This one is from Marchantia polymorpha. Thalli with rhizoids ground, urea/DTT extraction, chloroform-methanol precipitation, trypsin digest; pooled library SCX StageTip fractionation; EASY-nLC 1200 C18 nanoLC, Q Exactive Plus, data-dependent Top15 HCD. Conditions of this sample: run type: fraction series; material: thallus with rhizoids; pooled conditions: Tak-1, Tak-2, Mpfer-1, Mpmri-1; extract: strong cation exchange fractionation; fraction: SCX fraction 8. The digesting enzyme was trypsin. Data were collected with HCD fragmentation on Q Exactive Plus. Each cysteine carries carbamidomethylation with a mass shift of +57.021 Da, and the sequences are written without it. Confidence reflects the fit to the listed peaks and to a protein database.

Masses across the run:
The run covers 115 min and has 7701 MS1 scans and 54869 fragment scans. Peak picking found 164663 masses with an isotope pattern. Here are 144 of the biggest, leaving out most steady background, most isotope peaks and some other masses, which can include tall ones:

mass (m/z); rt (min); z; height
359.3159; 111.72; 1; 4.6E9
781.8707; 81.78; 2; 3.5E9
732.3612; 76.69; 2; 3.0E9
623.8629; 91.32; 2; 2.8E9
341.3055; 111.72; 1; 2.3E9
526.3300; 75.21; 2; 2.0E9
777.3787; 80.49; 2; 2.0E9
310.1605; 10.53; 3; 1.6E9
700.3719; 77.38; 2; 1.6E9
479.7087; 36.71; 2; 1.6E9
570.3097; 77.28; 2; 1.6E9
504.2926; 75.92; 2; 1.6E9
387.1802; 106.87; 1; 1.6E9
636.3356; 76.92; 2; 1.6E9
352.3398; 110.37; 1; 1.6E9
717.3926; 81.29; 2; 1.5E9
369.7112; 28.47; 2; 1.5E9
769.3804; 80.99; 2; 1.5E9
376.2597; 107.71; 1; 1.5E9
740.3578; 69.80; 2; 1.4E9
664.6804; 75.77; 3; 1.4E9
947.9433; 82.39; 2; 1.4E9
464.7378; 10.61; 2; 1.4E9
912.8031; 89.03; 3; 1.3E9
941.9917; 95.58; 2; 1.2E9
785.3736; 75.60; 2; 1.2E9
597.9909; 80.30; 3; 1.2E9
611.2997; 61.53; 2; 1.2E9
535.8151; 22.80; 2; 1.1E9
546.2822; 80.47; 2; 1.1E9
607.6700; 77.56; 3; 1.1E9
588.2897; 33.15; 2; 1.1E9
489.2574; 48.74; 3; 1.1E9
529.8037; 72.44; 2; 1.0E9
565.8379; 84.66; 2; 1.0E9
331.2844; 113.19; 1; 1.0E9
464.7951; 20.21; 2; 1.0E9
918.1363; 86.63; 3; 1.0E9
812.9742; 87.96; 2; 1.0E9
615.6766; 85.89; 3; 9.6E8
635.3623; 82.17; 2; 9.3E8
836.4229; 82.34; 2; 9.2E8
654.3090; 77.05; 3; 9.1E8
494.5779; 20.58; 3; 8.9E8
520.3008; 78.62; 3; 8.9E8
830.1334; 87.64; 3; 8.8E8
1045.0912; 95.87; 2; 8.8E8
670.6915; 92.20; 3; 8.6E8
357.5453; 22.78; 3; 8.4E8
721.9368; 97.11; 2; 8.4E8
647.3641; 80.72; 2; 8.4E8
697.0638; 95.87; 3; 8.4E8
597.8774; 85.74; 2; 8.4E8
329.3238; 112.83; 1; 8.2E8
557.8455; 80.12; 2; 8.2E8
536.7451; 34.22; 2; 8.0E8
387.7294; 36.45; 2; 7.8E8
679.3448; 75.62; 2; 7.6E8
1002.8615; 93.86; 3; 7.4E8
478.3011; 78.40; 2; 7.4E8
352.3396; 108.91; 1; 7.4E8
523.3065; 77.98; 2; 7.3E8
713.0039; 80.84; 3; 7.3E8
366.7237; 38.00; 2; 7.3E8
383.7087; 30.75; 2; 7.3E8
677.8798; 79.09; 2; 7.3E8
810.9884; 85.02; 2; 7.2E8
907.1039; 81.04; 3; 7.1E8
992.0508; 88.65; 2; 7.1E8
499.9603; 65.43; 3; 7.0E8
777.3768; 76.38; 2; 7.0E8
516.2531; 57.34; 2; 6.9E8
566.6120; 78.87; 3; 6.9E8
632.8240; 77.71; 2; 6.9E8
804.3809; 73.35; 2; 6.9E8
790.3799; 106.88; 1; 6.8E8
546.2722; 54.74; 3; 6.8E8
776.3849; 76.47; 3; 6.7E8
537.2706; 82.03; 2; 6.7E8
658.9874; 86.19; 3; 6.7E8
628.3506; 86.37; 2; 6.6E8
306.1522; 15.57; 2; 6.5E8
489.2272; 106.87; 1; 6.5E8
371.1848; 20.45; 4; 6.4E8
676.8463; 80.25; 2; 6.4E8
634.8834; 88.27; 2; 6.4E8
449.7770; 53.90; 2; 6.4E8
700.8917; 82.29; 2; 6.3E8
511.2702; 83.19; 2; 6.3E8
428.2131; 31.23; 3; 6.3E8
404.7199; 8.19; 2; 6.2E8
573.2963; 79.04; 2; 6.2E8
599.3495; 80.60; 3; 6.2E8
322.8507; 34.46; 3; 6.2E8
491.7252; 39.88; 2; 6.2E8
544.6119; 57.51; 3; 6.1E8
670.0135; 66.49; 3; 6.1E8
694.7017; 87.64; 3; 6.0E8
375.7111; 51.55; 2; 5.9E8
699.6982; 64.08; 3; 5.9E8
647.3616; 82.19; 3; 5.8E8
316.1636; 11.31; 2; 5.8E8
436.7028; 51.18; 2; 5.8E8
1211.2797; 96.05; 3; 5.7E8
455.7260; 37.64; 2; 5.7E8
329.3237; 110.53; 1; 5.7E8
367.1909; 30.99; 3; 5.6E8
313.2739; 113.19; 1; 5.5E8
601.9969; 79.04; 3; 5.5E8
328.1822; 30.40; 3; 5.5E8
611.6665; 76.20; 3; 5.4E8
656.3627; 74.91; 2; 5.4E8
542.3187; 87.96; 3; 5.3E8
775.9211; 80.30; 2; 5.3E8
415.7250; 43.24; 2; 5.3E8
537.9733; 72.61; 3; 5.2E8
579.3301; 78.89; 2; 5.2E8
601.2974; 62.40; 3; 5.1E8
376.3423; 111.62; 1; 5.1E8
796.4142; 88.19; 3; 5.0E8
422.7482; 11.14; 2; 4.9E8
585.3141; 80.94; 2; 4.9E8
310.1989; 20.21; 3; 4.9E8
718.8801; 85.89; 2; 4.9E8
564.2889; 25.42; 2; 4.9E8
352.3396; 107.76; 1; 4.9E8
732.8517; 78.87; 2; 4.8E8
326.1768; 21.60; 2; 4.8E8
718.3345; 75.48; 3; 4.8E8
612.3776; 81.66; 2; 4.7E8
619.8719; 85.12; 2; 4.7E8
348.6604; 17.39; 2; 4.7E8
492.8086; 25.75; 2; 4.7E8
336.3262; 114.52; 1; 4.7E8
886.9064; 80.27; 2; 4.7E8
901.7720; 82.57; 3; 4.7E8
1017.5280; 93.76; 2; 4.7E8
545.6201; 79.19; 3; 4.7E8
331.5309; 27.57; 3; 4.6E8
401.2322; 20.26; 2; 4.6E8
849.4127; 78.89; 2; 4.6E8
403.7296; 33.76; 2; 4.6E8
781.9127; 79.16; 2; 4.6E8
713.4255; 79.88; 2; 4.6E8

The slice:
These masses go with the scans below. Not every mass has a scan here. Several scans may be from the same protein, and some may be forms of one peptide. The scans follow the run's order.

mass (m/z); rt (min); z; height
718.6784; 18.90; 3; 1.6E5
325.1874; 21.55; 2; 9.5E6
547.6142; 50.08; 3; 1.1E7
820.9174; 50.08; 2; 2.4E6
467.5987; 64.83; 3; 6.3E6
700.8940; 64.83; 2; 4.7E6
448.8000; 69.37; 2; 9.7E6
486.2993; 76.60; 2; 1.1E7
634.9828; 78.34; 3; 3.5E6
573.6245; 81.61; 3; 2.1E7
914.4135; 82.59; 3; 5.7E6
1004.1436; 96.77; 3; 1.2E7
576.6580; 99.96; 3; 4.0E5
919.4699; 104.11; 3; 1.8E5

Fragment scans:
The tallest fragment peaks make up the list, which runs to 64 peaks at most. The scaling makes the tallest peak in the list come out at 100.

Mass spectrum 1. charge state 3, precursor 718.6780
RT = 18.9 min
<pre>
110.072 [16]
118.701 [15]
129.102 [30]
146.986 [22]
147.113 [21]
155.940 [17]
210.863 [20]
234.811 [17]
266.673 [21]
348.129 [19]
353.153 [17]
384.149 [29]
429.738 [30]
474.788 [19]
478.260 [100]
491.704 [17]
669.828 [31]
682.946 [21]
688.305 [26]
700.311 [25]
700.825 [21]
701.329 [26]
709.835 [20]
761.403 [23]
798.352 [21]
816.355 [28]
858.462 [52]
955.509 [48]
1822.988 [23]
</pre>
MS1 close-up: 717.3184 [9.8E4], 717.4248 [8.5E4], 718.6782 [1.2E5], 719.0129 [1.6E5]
Candidate sequences:
1. QSHTAYQPNGN[Deamidated]PPPSSTNKK	weak, 50%
2. QSHTAYQPN[Deamidated]GNPPPSSTNKK	weak, 40%
Source protein: NADH:flavin oxidoreductase/NADH oxidase N-terminal domain-containing protein (AXG93_4123s1130, A0A176WJK5)
Assignments (top candidate):
478.260  y9^2+
858.462  y8
955.509  y9
669.828  y13^2+
429.738  y8^2+
129.102  y1-H2O
384.149  internal PNGN[Deamidated]
816.355  b7
688.305  b6
761.403  y7
798.352  b7-H2O
147.113  y1
353.153  b3
110.072  immonium H

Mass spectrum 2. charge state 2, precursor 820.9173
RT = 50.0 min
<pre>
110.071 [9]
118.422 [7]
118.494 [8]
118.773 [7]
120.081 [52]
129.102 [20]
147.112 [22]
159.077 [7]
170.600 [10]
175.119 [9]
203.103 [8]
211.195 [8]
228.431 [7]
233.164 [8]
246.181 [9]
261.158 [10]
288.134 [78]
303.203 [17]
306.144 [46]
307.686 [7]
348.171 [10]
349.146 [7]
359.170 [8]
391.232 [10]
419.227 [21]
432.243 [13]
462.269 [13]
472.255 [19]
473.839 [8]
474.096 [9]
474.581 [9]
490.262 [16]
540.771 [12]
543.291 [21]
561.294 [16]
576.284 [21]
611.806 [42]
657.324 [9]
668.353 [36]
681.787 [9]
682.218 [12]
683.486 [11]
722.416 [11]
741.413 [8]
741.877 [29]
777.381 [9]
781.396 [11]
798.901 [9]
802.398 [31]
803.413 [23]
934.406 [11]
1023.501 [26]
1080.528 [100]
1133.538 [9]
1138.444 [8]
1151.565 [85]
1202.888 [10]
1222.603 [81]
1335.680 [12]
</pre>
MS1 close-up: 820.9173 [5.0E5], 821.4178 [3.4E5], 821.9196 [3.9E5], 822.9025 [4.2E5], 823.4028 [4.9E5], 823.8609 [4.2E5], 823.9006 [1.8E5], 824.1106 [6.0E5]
Candidate sequences:
1. GTFLAAGGYNKEEGVK	very strong, 99%
Source protein: NADH:flavin oxidoreductase/NADH oxidase N-terminal domain-containing protein (AXG93_4123s1130, A0A176WJK5)
Assignments:
1080.528  b11
1151.565  y11
1222.603  y12
288.134  b3-H2O
120.081  immonium F
306.144  b3
611.806  y12^2+
668.353  y13^2+
741.877  y14^2+
1023.501  y9
803.413  y7
147.112  y1
419.227  b4
543.291  b6-H2O
576.284  y11^2+
129.102  y1-H2O
472.255  b5-H2O
303.203  y3
561.294  b6
490.262  b5
432.243  y4
462.269  a5
540.771  b11^2+
1335.680  y13
391.232  a4
261.158  internal FL
657.324  b8-H2O
1133.538  y11-H2O
246.181  y2
233.164  internal FL-CO
349.146  internal AGGY
159.077  b2

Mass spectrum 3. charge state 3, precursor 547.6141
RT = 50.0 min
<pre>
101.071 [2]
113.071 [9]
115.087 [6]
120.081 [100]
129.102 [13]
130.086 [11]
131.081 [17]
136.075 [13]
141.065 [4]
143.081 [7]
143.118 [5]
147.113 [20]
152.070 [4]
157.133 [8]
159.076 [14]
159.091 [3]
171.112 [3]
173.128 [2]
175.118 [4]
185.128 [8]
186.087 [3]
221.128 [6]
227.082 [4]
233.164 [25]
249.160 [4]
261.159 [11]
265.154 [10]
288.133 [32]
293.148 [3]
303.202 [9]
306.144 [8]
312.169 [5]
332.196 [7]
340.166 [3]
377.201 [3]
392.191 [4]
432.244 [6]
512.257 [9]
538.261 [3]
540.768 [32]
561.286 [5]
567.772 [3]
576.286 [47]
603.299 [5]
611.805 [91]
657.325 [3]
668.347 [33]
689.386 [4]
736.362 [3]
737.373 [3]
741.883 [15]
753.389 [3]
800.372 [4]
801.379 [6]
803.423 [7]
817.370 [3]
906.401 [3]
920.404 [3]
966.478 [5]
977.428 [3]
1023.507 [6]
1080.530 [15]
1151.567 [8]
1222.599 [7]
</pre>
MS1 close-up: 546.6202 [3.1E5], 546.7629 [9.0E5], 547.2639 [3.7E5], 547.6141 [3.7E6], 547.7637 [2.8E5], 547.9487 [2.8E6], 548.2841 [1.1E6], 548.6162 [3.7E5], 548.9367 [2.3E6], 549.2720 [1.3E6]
The same neutral mass as scan 2, at another charge and at about the same time. Recurring here: scan 2's y7, y9, y11, y11^2+, y12, y12^2+, y13^2+ and y14^2+.
Candidate sequences:
1. GTFLAAGGYNKEEGVK	very strong, 99%
Source protein: NADH:flavin oxidoreductase/NADH oxidase N-terminal domain-containing protein (AXG93_4123s1130, A0A176WJK5)
Assignments:
120.081  immonium F
611.805  y12^2+
576.286  y11^2+
668.347  y13^2+
288.133  b3-H2O
233.164  internal FL-CO
147.113  y1
131.081  a2
741.883  y14^2+
159.076  b2
136.075  immonium Y
129.102  y1-H2O
261.159  internal FL
130.086  y1-NH3
303.202  y3
512.257  y9^2+
185.128  internal LA
1151.567  y11
306.144  b3
157.133  internal LA-CO
803.423  y7
1222.599  y12
143.081  internal AA
332.196  internal FLA
115.087  internal AA-CO
1023.507  y9
432.244  y4
561.286  y5
966.478  y8
689.386  y6
141.065  b2-H2O
186.087  internal AGG
567.772  y11-NH3^2+

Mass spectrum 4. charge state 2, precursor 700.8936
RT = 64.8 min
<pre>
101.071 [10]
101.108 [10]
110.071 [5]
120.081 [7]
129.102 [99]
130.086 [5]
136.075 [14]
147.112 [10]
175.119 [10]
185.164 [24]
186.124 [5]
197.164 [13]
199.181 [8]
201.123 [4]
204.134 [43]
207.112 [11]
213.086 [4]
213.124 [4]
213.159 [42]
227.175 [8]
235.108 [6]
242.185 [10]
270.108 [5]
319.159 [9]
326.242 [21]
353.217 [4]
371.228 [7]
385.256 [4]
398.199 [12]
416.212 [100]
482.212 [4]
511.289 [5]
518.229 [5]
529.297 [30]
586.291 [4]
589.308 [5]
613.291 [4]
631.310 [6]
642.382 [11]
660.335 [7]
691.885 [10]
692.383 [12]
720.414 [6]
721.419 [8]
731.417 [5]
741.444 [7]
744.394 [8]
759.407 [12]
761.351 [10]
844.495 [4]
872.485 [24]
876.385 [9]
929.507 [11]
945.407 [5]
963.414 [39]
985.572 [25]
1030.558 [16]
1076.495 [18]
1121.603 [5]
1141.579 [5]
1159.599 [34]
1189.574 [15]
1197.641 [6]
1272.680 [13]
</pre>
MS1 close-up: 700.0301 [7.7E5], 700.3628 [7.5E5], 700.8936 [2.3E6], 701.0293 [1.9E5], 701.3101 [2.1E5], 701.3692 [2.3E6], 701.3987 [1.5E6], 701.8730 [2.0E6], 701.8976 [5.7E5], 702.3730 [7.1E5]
Candidate sequences:
1. KIETGMVILPDGK	very strong, 99%
Source protein: NADH:flavin oxidoreductase/NADH oxidase N-terminal domain-containing protein (AXG93_4123s1130, A0A176WJK5)
Assignments:
416.212  y4
129.102  y1-H2O
204.134  y2
213.159  internal VI
1159.599  y11
529.297  b5
985.572  b9
872.485  b8
185.164  internal VI-CO
326.242  internal VIL
1030.558  y10
1272.680  y12
398.199  y4-H2O
759.407  b7
692.383  parent-NH3^2+
642.382  y6
929.507  y9
147.112  y1
242.185  b2
691.885  parent-H2O^2+
101.108  a1
319.159  y3
199.181  internal IL-CO
227.175  internal IL
371.228  b3
660.335  b6
741.444  y7
1197.641  b11
186.124  y2-H2O
511.289  b5-H2O
270.108  internal PDG
1141.579  y11-H2O
130.086  y1-NH3
844.495  a8
353.217  b3-H2O
213.086  internal PD

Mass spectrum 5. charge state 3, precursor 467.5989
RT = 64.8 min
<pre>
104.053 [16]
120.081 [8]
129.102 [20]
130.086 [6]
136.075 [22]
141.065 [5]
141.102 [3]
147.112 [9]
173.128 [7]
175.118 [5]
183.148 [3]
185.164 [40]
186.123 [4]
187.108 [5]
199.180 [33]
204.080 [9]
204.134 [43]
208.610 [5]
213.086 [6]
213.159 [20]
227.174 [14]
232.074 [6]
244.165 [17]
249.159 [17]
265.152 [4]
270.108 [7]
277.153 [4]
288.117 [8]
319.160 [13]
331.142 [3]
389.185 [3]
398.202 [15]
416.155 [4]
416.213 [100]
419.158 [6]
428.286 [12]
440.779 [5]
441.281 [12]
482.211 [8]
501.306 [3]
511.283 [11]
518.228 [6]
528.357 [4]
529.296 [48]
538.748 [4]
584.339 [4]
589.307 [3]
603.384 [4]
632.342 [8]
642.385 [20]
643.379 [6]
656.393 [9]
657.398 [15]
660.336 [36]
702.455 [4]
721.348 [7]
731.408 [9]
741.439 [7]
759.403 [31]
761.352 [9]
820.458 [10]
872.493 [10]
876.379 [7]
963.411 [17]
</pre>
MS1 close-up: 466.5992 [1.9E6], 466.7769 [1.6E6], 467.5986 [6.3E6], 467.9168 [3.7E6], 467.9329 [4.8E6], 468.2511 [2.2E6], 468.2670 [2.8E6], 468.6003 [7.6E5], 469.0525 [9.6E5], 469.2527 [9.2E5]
Same neutral mass as scan 4, at another charge and at about the same time. Shared peaks include scan 4's b6, b7, b8, y1, y2, y3, y4 and y6.
Candidate sequences:
1. KIETGMVILPDGK	very strong, 99%
Source protein: NADH:flavin oxidoreductase/NADH oxidase N-terminal domain-containing protein (AXG93_4123s1130, A0A176WJK5)
Assignments:
416.213  y4
529.296  b5
204.134  y2
185.164  internal VI-CO
660.336  b6
199.180  internal IL-CO
759.403  b7
213.159  internal VI
642.385  y6
129.102  y1-H2O
104.053  immonium M
398.202  y4-H2O
227.174  internal IL
319.160  y3
511.283  b5-H2O
872.493  b8
147.112  y1
731.408  a7
288.117  internal ETG
632.342  a6
270.108  internal PDG
419.158  internal ETGM
130.086  y1-NH3
213.086  internal PD
208.610  y4^2+
187.108  y2-NH3
186.123  y2-H2O
265.152  b5^2+
389.185  internal TGMV

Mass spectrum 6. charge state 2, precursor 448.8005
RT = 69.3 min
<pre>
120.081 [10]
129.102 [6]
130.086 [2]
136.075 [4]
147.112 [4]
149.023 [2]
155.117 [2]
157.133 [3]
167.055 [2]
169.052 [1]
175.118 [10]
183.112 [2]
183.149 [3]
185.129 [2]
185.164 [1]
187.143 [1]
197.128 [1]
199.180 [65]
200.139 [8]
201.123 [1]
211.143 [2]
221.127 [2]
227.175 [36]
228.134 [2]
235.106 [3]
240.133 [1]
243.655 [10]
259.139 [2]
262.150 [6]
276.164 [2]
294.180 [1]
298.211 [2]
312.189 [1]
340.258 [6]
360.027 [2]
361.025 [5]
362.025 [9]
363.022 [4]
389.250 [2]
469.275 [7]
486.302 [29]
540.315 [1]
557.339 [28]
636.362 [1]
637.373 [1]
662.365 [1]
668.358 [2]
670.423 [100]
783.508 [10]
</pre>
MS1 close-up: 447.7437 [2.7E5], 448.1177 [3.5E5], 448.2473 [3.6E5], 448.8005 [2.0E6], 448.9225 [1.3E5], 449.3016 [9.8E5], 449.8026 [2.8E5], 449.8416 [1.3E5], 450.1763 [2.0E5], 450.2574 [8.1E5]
Candidate sequences:
1. IILAPLTR	very strong, 99%
Source protein: NADH:flavin oxidoreductase/NADH oxidase N-terminal domain-containing protein (AXG93_4123s1130, A0A176WJK5)
Assignments:
670.423  y6
199.180  a2
227.175  b2
486.302  y4
557.339  y5
243.655  y4^2+
783.508  y7
175.118  y1
469.275  y4-NH3
340.258  b3
183.149  internal PL-CO
157.133  internal LA-CO
185.129  internal LA
298.211  internal ILA
211.143  internal PL
259.139  y2-NH3
389.250  y3
276.164  y2
294.180  internal PLT-H2O
540.315  y5-NH3
312.189  internal PLT

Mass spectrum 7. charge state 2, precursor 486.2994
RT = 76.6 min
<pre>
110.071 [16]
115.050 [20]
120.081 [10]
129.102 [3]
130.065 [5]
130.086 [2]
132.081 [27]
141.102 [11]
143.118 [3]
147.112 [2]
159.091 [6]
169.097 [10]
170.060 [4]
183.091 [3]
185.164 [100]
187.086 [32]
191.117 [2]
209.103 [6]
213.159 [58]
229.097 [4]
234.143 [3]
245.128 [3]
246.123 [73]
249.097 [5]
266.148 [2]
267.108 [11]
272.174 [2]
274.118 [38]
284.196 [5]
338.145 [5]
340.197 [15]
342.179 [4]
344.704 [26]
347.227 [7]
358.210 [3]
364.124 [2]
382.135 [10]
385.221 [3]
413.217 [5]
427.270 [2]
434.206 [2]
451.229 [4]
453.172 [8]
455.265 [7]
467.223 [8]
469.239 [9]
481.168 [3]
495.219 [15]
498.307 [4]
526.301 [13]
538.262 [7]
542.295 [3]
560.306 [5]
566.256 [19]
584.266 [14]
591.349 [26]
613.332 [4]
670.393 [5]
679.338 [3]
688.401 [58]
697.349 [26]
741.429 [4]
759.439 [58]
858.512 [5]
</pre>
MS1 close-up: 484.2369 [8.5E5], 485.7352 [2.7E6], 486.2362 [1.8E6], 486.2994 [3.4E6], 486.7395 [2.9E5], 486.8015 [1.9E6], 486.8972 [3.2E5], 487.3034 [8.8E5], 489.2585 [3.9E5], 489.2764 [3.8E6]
Candidate sequences:
1. LVAPPFLSK	very strong, 99%
Source protein: Uncharacterized protein (AXG93_4456s1030, A0A176VSC7)
Assignments:
185.164  a2
213.159  b2
688.401  y6
759.439  y7
591.349  y5
344.704  y6^2+
141.102  internal AP-CO
120.081  immonium F
169.097  internal AP
347.227  y3
455.265  internal PPFL
858.512  y8
284.196  b3
670.393  y6-H2O
413.217  internal APPF
741.429  y7-H2O
342.179  internal PPF
129.102  y1-H2O
358.210  internal PFL
245.128  internal PF
542.295  internal PPFLS
234.143  y2
147.112  y1
266.148  internal APP
130.086  y1-NH3
Probable co-eluting peptide: SWLDEHAL (2+), giving b2 274.118, y3 340.197, y4 469.239, y5 584.266, y6 697.349

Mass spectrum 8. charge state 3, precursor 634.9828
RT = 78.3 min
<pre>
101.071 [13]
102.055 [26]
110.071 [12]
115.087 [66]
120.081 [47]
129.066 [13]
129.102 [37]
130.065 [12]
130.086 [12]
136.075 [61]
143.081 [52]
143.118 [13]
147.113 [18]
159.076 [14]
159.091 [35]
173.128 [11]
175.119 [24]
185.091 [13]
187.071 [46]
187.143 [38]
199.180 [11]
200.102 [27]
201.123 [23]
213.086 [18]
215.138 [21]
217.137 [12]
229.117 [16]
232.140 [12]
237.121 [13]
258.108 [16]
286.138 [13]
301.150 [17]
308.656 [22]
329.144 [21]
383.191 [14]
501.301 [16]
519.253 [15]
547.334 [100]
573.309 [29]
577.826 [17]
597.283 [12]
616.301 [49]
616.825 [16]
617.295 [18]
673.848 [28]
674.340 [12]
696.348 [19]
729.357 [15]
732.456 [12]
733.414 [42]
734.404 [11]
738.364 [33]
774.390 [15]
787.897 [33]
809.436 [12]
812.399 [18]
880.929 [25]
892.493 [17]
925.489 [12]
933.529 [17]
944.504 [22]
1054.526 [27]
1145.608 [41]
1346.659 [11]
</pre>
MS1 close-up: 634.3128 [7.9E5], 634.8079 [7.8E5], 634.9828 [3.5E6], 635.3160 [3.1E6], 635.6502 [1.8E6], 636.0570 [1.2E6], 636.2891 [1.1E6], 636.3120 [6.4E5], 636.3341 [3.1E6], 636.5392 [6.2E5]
Candidate sequences:
1. AAGEVENSPDSLWPFRK	very strong, 99%
Source protein: NADH:flavin oxidoreductase/NADH oxidase N-terminal domain-containing protein (AXG93_4123s1130, A0A176WJK5)
Assignments:
547.334  y4
115.087  a2
143.081  b2
120.081  immonium F
187.071  internal GE
733.414  y5
1145.608  y9
129.102  y1-H2O
159.091  immonium W
738.364  y12^2+
787.897  y13^2+
573.309  y9^2+
673.848  y11^2+
200.102  b3
102.055  immonium E
880.929  y15^2+
201.123  internal SL
329.144  b4
147.113  y1
213.086  internal PD
933.529  y7
301.150  a4
258.108  internal AGE
229.117  internal EV
616.825  y10^2+
729.357  y12-H2O^2+
159.076  internal GE-CO
129.066  internal AG
101.071  internal AG-CO
185.091  internal SP
286.138  internal GEV
130.086  y1-NH3
173.128  internal SL-CO

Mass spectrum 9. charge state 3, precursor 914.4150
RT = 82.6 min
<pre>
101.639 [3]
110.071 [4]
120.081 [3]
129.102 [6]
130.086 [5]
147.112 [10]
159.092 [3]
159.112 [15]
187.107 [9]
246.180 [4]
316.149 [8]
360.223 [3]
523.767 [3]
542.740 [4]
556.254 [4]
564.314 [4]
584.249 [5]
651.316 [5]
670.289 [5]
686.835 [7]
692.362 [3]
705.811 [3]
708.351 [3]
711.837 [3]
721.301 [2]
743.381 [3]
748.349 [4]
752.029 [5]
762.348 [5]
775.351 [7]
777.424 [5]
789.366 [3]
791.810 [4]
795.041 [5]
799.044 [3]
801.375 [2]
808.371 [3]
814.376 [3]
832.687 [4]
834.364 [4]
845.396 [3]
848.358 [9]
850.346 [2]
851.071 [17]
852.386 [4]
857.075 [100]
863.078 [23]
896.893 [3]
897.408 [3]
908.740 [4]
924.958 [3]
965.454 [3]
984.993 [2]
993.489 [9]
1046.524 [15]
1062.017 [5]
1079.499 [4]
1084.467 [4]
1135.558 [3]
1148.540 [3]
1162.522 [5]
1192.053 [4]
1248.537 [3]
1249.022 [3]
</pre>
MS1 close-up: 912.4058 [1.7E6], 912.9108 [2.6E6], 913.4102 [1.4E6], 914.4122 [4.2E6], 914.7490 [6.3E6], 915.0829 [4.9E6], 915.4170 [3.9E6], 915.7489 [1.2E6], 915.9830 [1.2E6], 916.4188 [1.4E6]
Candidate sequences: no confident match

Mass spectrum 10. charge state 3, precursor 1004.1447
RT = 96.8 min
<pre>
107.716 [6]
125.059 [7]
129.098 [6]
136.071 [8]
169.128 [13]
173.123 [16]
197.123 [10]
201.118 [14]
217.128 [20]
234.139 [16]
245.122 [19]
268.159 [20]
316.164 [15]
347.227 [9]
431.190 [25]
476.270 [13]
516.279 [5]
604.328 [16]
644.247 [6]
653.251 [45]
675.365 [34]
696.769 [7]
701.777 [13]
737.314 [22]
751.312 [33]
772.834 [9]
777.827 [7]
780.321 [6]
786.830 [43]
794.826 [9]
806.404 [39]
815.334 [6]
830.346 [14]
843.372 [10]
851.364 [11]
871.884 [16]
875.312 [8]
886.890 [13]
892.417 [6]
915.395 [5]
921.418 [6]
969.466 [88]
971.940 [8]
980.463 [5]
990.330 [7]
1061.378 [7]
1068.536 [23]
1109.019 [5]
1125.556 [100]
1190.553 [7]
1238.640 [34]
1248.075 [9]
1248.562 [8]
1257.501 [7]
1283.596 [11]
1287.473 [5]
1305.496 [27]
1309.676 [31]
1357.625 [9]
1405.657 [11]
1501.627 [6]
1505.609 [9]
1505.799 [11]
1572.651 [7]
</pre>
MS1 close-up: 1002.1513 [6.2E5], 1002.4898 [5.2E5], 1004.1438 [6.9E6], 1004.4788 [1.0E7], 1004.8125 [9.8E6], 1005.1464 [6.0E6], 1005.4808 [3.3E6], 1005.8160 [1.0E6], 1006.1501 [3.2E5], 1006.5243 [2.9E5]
Candidate sequences:
1. LSPFADYGEAHDSDPVALGVYMAQELSK	very strong, 99%
Source protein: NADH:flavin oxidoreductase/NADH oxidase N-terminal domain-containing protein (AXG93_4123s1130, A0A176WJK5)
Assignments:
1125.556  y10
969.466  y8
806.404  y7
675.365  y6
1238.640  y11
1309.676  y12
431.190  internal PFAD
1068.536  y9
604.328  y5
316.164  internal PFA
886.890  b17^2+
476.270  y4
1405.657  y26^2+
1283.596  y24^2+
1505.799  y14
851.364  b16^2+
1505.609  b14
347.227  y3
1248.075  y23^2+
971.940  b19^2+
1190.553  y22^2+
1109.019  y21^2+
516.279  b5

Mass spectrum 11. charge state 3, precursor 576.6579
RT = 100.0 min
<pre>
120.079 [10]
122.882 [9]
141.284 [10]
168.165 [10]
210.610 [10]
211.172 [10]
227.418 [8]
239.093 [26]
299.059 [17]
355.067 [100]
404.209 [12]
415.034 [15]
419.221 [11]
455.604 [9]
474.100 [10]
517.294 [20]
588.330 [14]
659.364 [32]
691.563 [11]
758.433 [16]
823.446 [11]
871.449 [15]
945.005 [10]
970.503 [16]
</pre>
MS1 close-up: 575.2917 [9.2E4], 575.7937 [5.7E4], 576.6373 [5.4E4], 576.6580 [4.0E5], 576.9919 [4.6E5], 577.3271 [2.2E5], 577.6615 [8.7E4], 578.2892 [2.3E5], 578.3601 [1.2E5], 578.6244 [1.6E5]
Candidate sequences:
1. FPLEVVDAVVAAIGAEK	strong, 90%
Source protein: NADH:flavin oxidoreductase/NADH oxidase N-terminal domain-containing protein (AXG93_4123s1130, A0A176WJK5)
Assignments:
659.364  y7
517.294  y5
758.433  y8
871.449  b8
588.330  y6
404.209  y4
120.079  immonium F

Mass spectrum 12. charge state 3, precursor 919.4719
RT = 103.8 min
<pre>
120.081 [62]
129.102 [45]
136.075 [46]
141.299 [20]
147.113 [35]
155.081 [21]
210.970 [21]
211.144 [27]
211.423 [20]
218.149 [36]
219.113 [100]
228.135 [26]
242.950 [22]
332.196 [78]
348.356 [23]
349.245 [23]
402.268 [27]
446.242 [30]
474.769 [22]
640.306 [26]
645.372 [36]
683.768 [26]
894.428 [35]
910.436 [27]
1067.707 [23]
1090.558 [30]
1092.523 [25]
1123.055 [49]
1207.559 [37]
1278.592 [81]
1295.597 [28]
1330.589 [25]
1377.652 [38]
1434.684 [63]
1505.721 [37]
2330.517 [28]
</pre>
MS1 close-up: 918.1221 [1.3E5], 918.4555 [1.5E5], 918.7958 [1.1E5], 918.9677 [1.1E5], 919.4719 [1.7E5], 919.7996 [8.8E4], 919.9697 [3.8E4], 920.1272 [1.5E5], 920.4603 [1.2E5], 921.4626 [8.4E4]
Candidate sequences: none found

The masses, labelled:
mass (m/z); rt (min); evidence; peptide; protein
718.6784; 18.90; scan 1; QSHTAYQPNGN[Deamidated]PPPSSTNKK (uncertain); NADH:flavin oxidoreductase/NADH oxidase N-terminal domain-containing protein (A0A176WJK5)
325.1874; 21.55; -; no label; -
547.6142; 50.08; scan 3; GTFLAAGGYNKEEGVK; NADH:flavin oxidoreductase/NADH oxidase N-terminal domain-containing protein (A0A176WJK5)
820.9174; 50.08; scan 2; GTFLAAGGYNKEEGVK; NADH:flavin oxidoreductase/NADH oxidase N-terminal domain-containing protein (A0A176WJK5)
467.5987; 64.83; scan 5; KIETGMVILPDGK; NADH:flavin oxidoreductase/NADH oxidase N-terminal domain-containing protein (A0A176WJK5)
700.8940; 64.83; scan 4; KIETGMVILPDGK; NADH:flavin oxidoreductase/NADH oxidase N-terminal domain-containing protein (A0A176WJK5)
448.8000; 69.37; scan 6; IILAPLTR; NADH:flavin oxidoreductase/NADH oxidase N-terminal domain-containing protein (A0A176WJK5)
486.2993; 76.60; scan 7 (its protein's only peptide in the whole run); LVAPPFLSK; Uncharacterized protein (A0A176VSC7) (rests on one peptide)
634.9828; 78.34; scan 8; AAGEVENSPDSLWPFRK; NADH:flavin oxidoreductase/NADH oxidase N-terminal domain-containing protein (A0A176WJK5)
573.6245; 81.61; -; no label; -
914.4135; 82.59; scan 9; no label; -
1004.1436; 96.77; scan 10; LSPFADYGEAHDSDPVALGVYMAQELSK; NADH:flavin oxidoreductase/NADH oxidase N-terminal domain-containing protein (A0A176WJK5)
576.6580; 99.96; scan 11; FPLEVVDAVVAAIGAEK; NADH:flavin oxidoreductase/NADH oxidase N-terminal domain-containing protein (A0A176WJK5)
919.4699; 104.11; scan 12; no label; -

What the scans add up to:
- Scans 1, 2, 3, 4, 5, 6, 8, 10 and 11: 7 peptides of NADH:flavin oxidoreductase/NADH oxidase N-terminal domain-containing protein (AXG93_4123s1130, A0A176WJK5). These scans cover residues 35-42, 121-152, 225-241, 246-273, 288-304 and 308-323 of its 383 residues.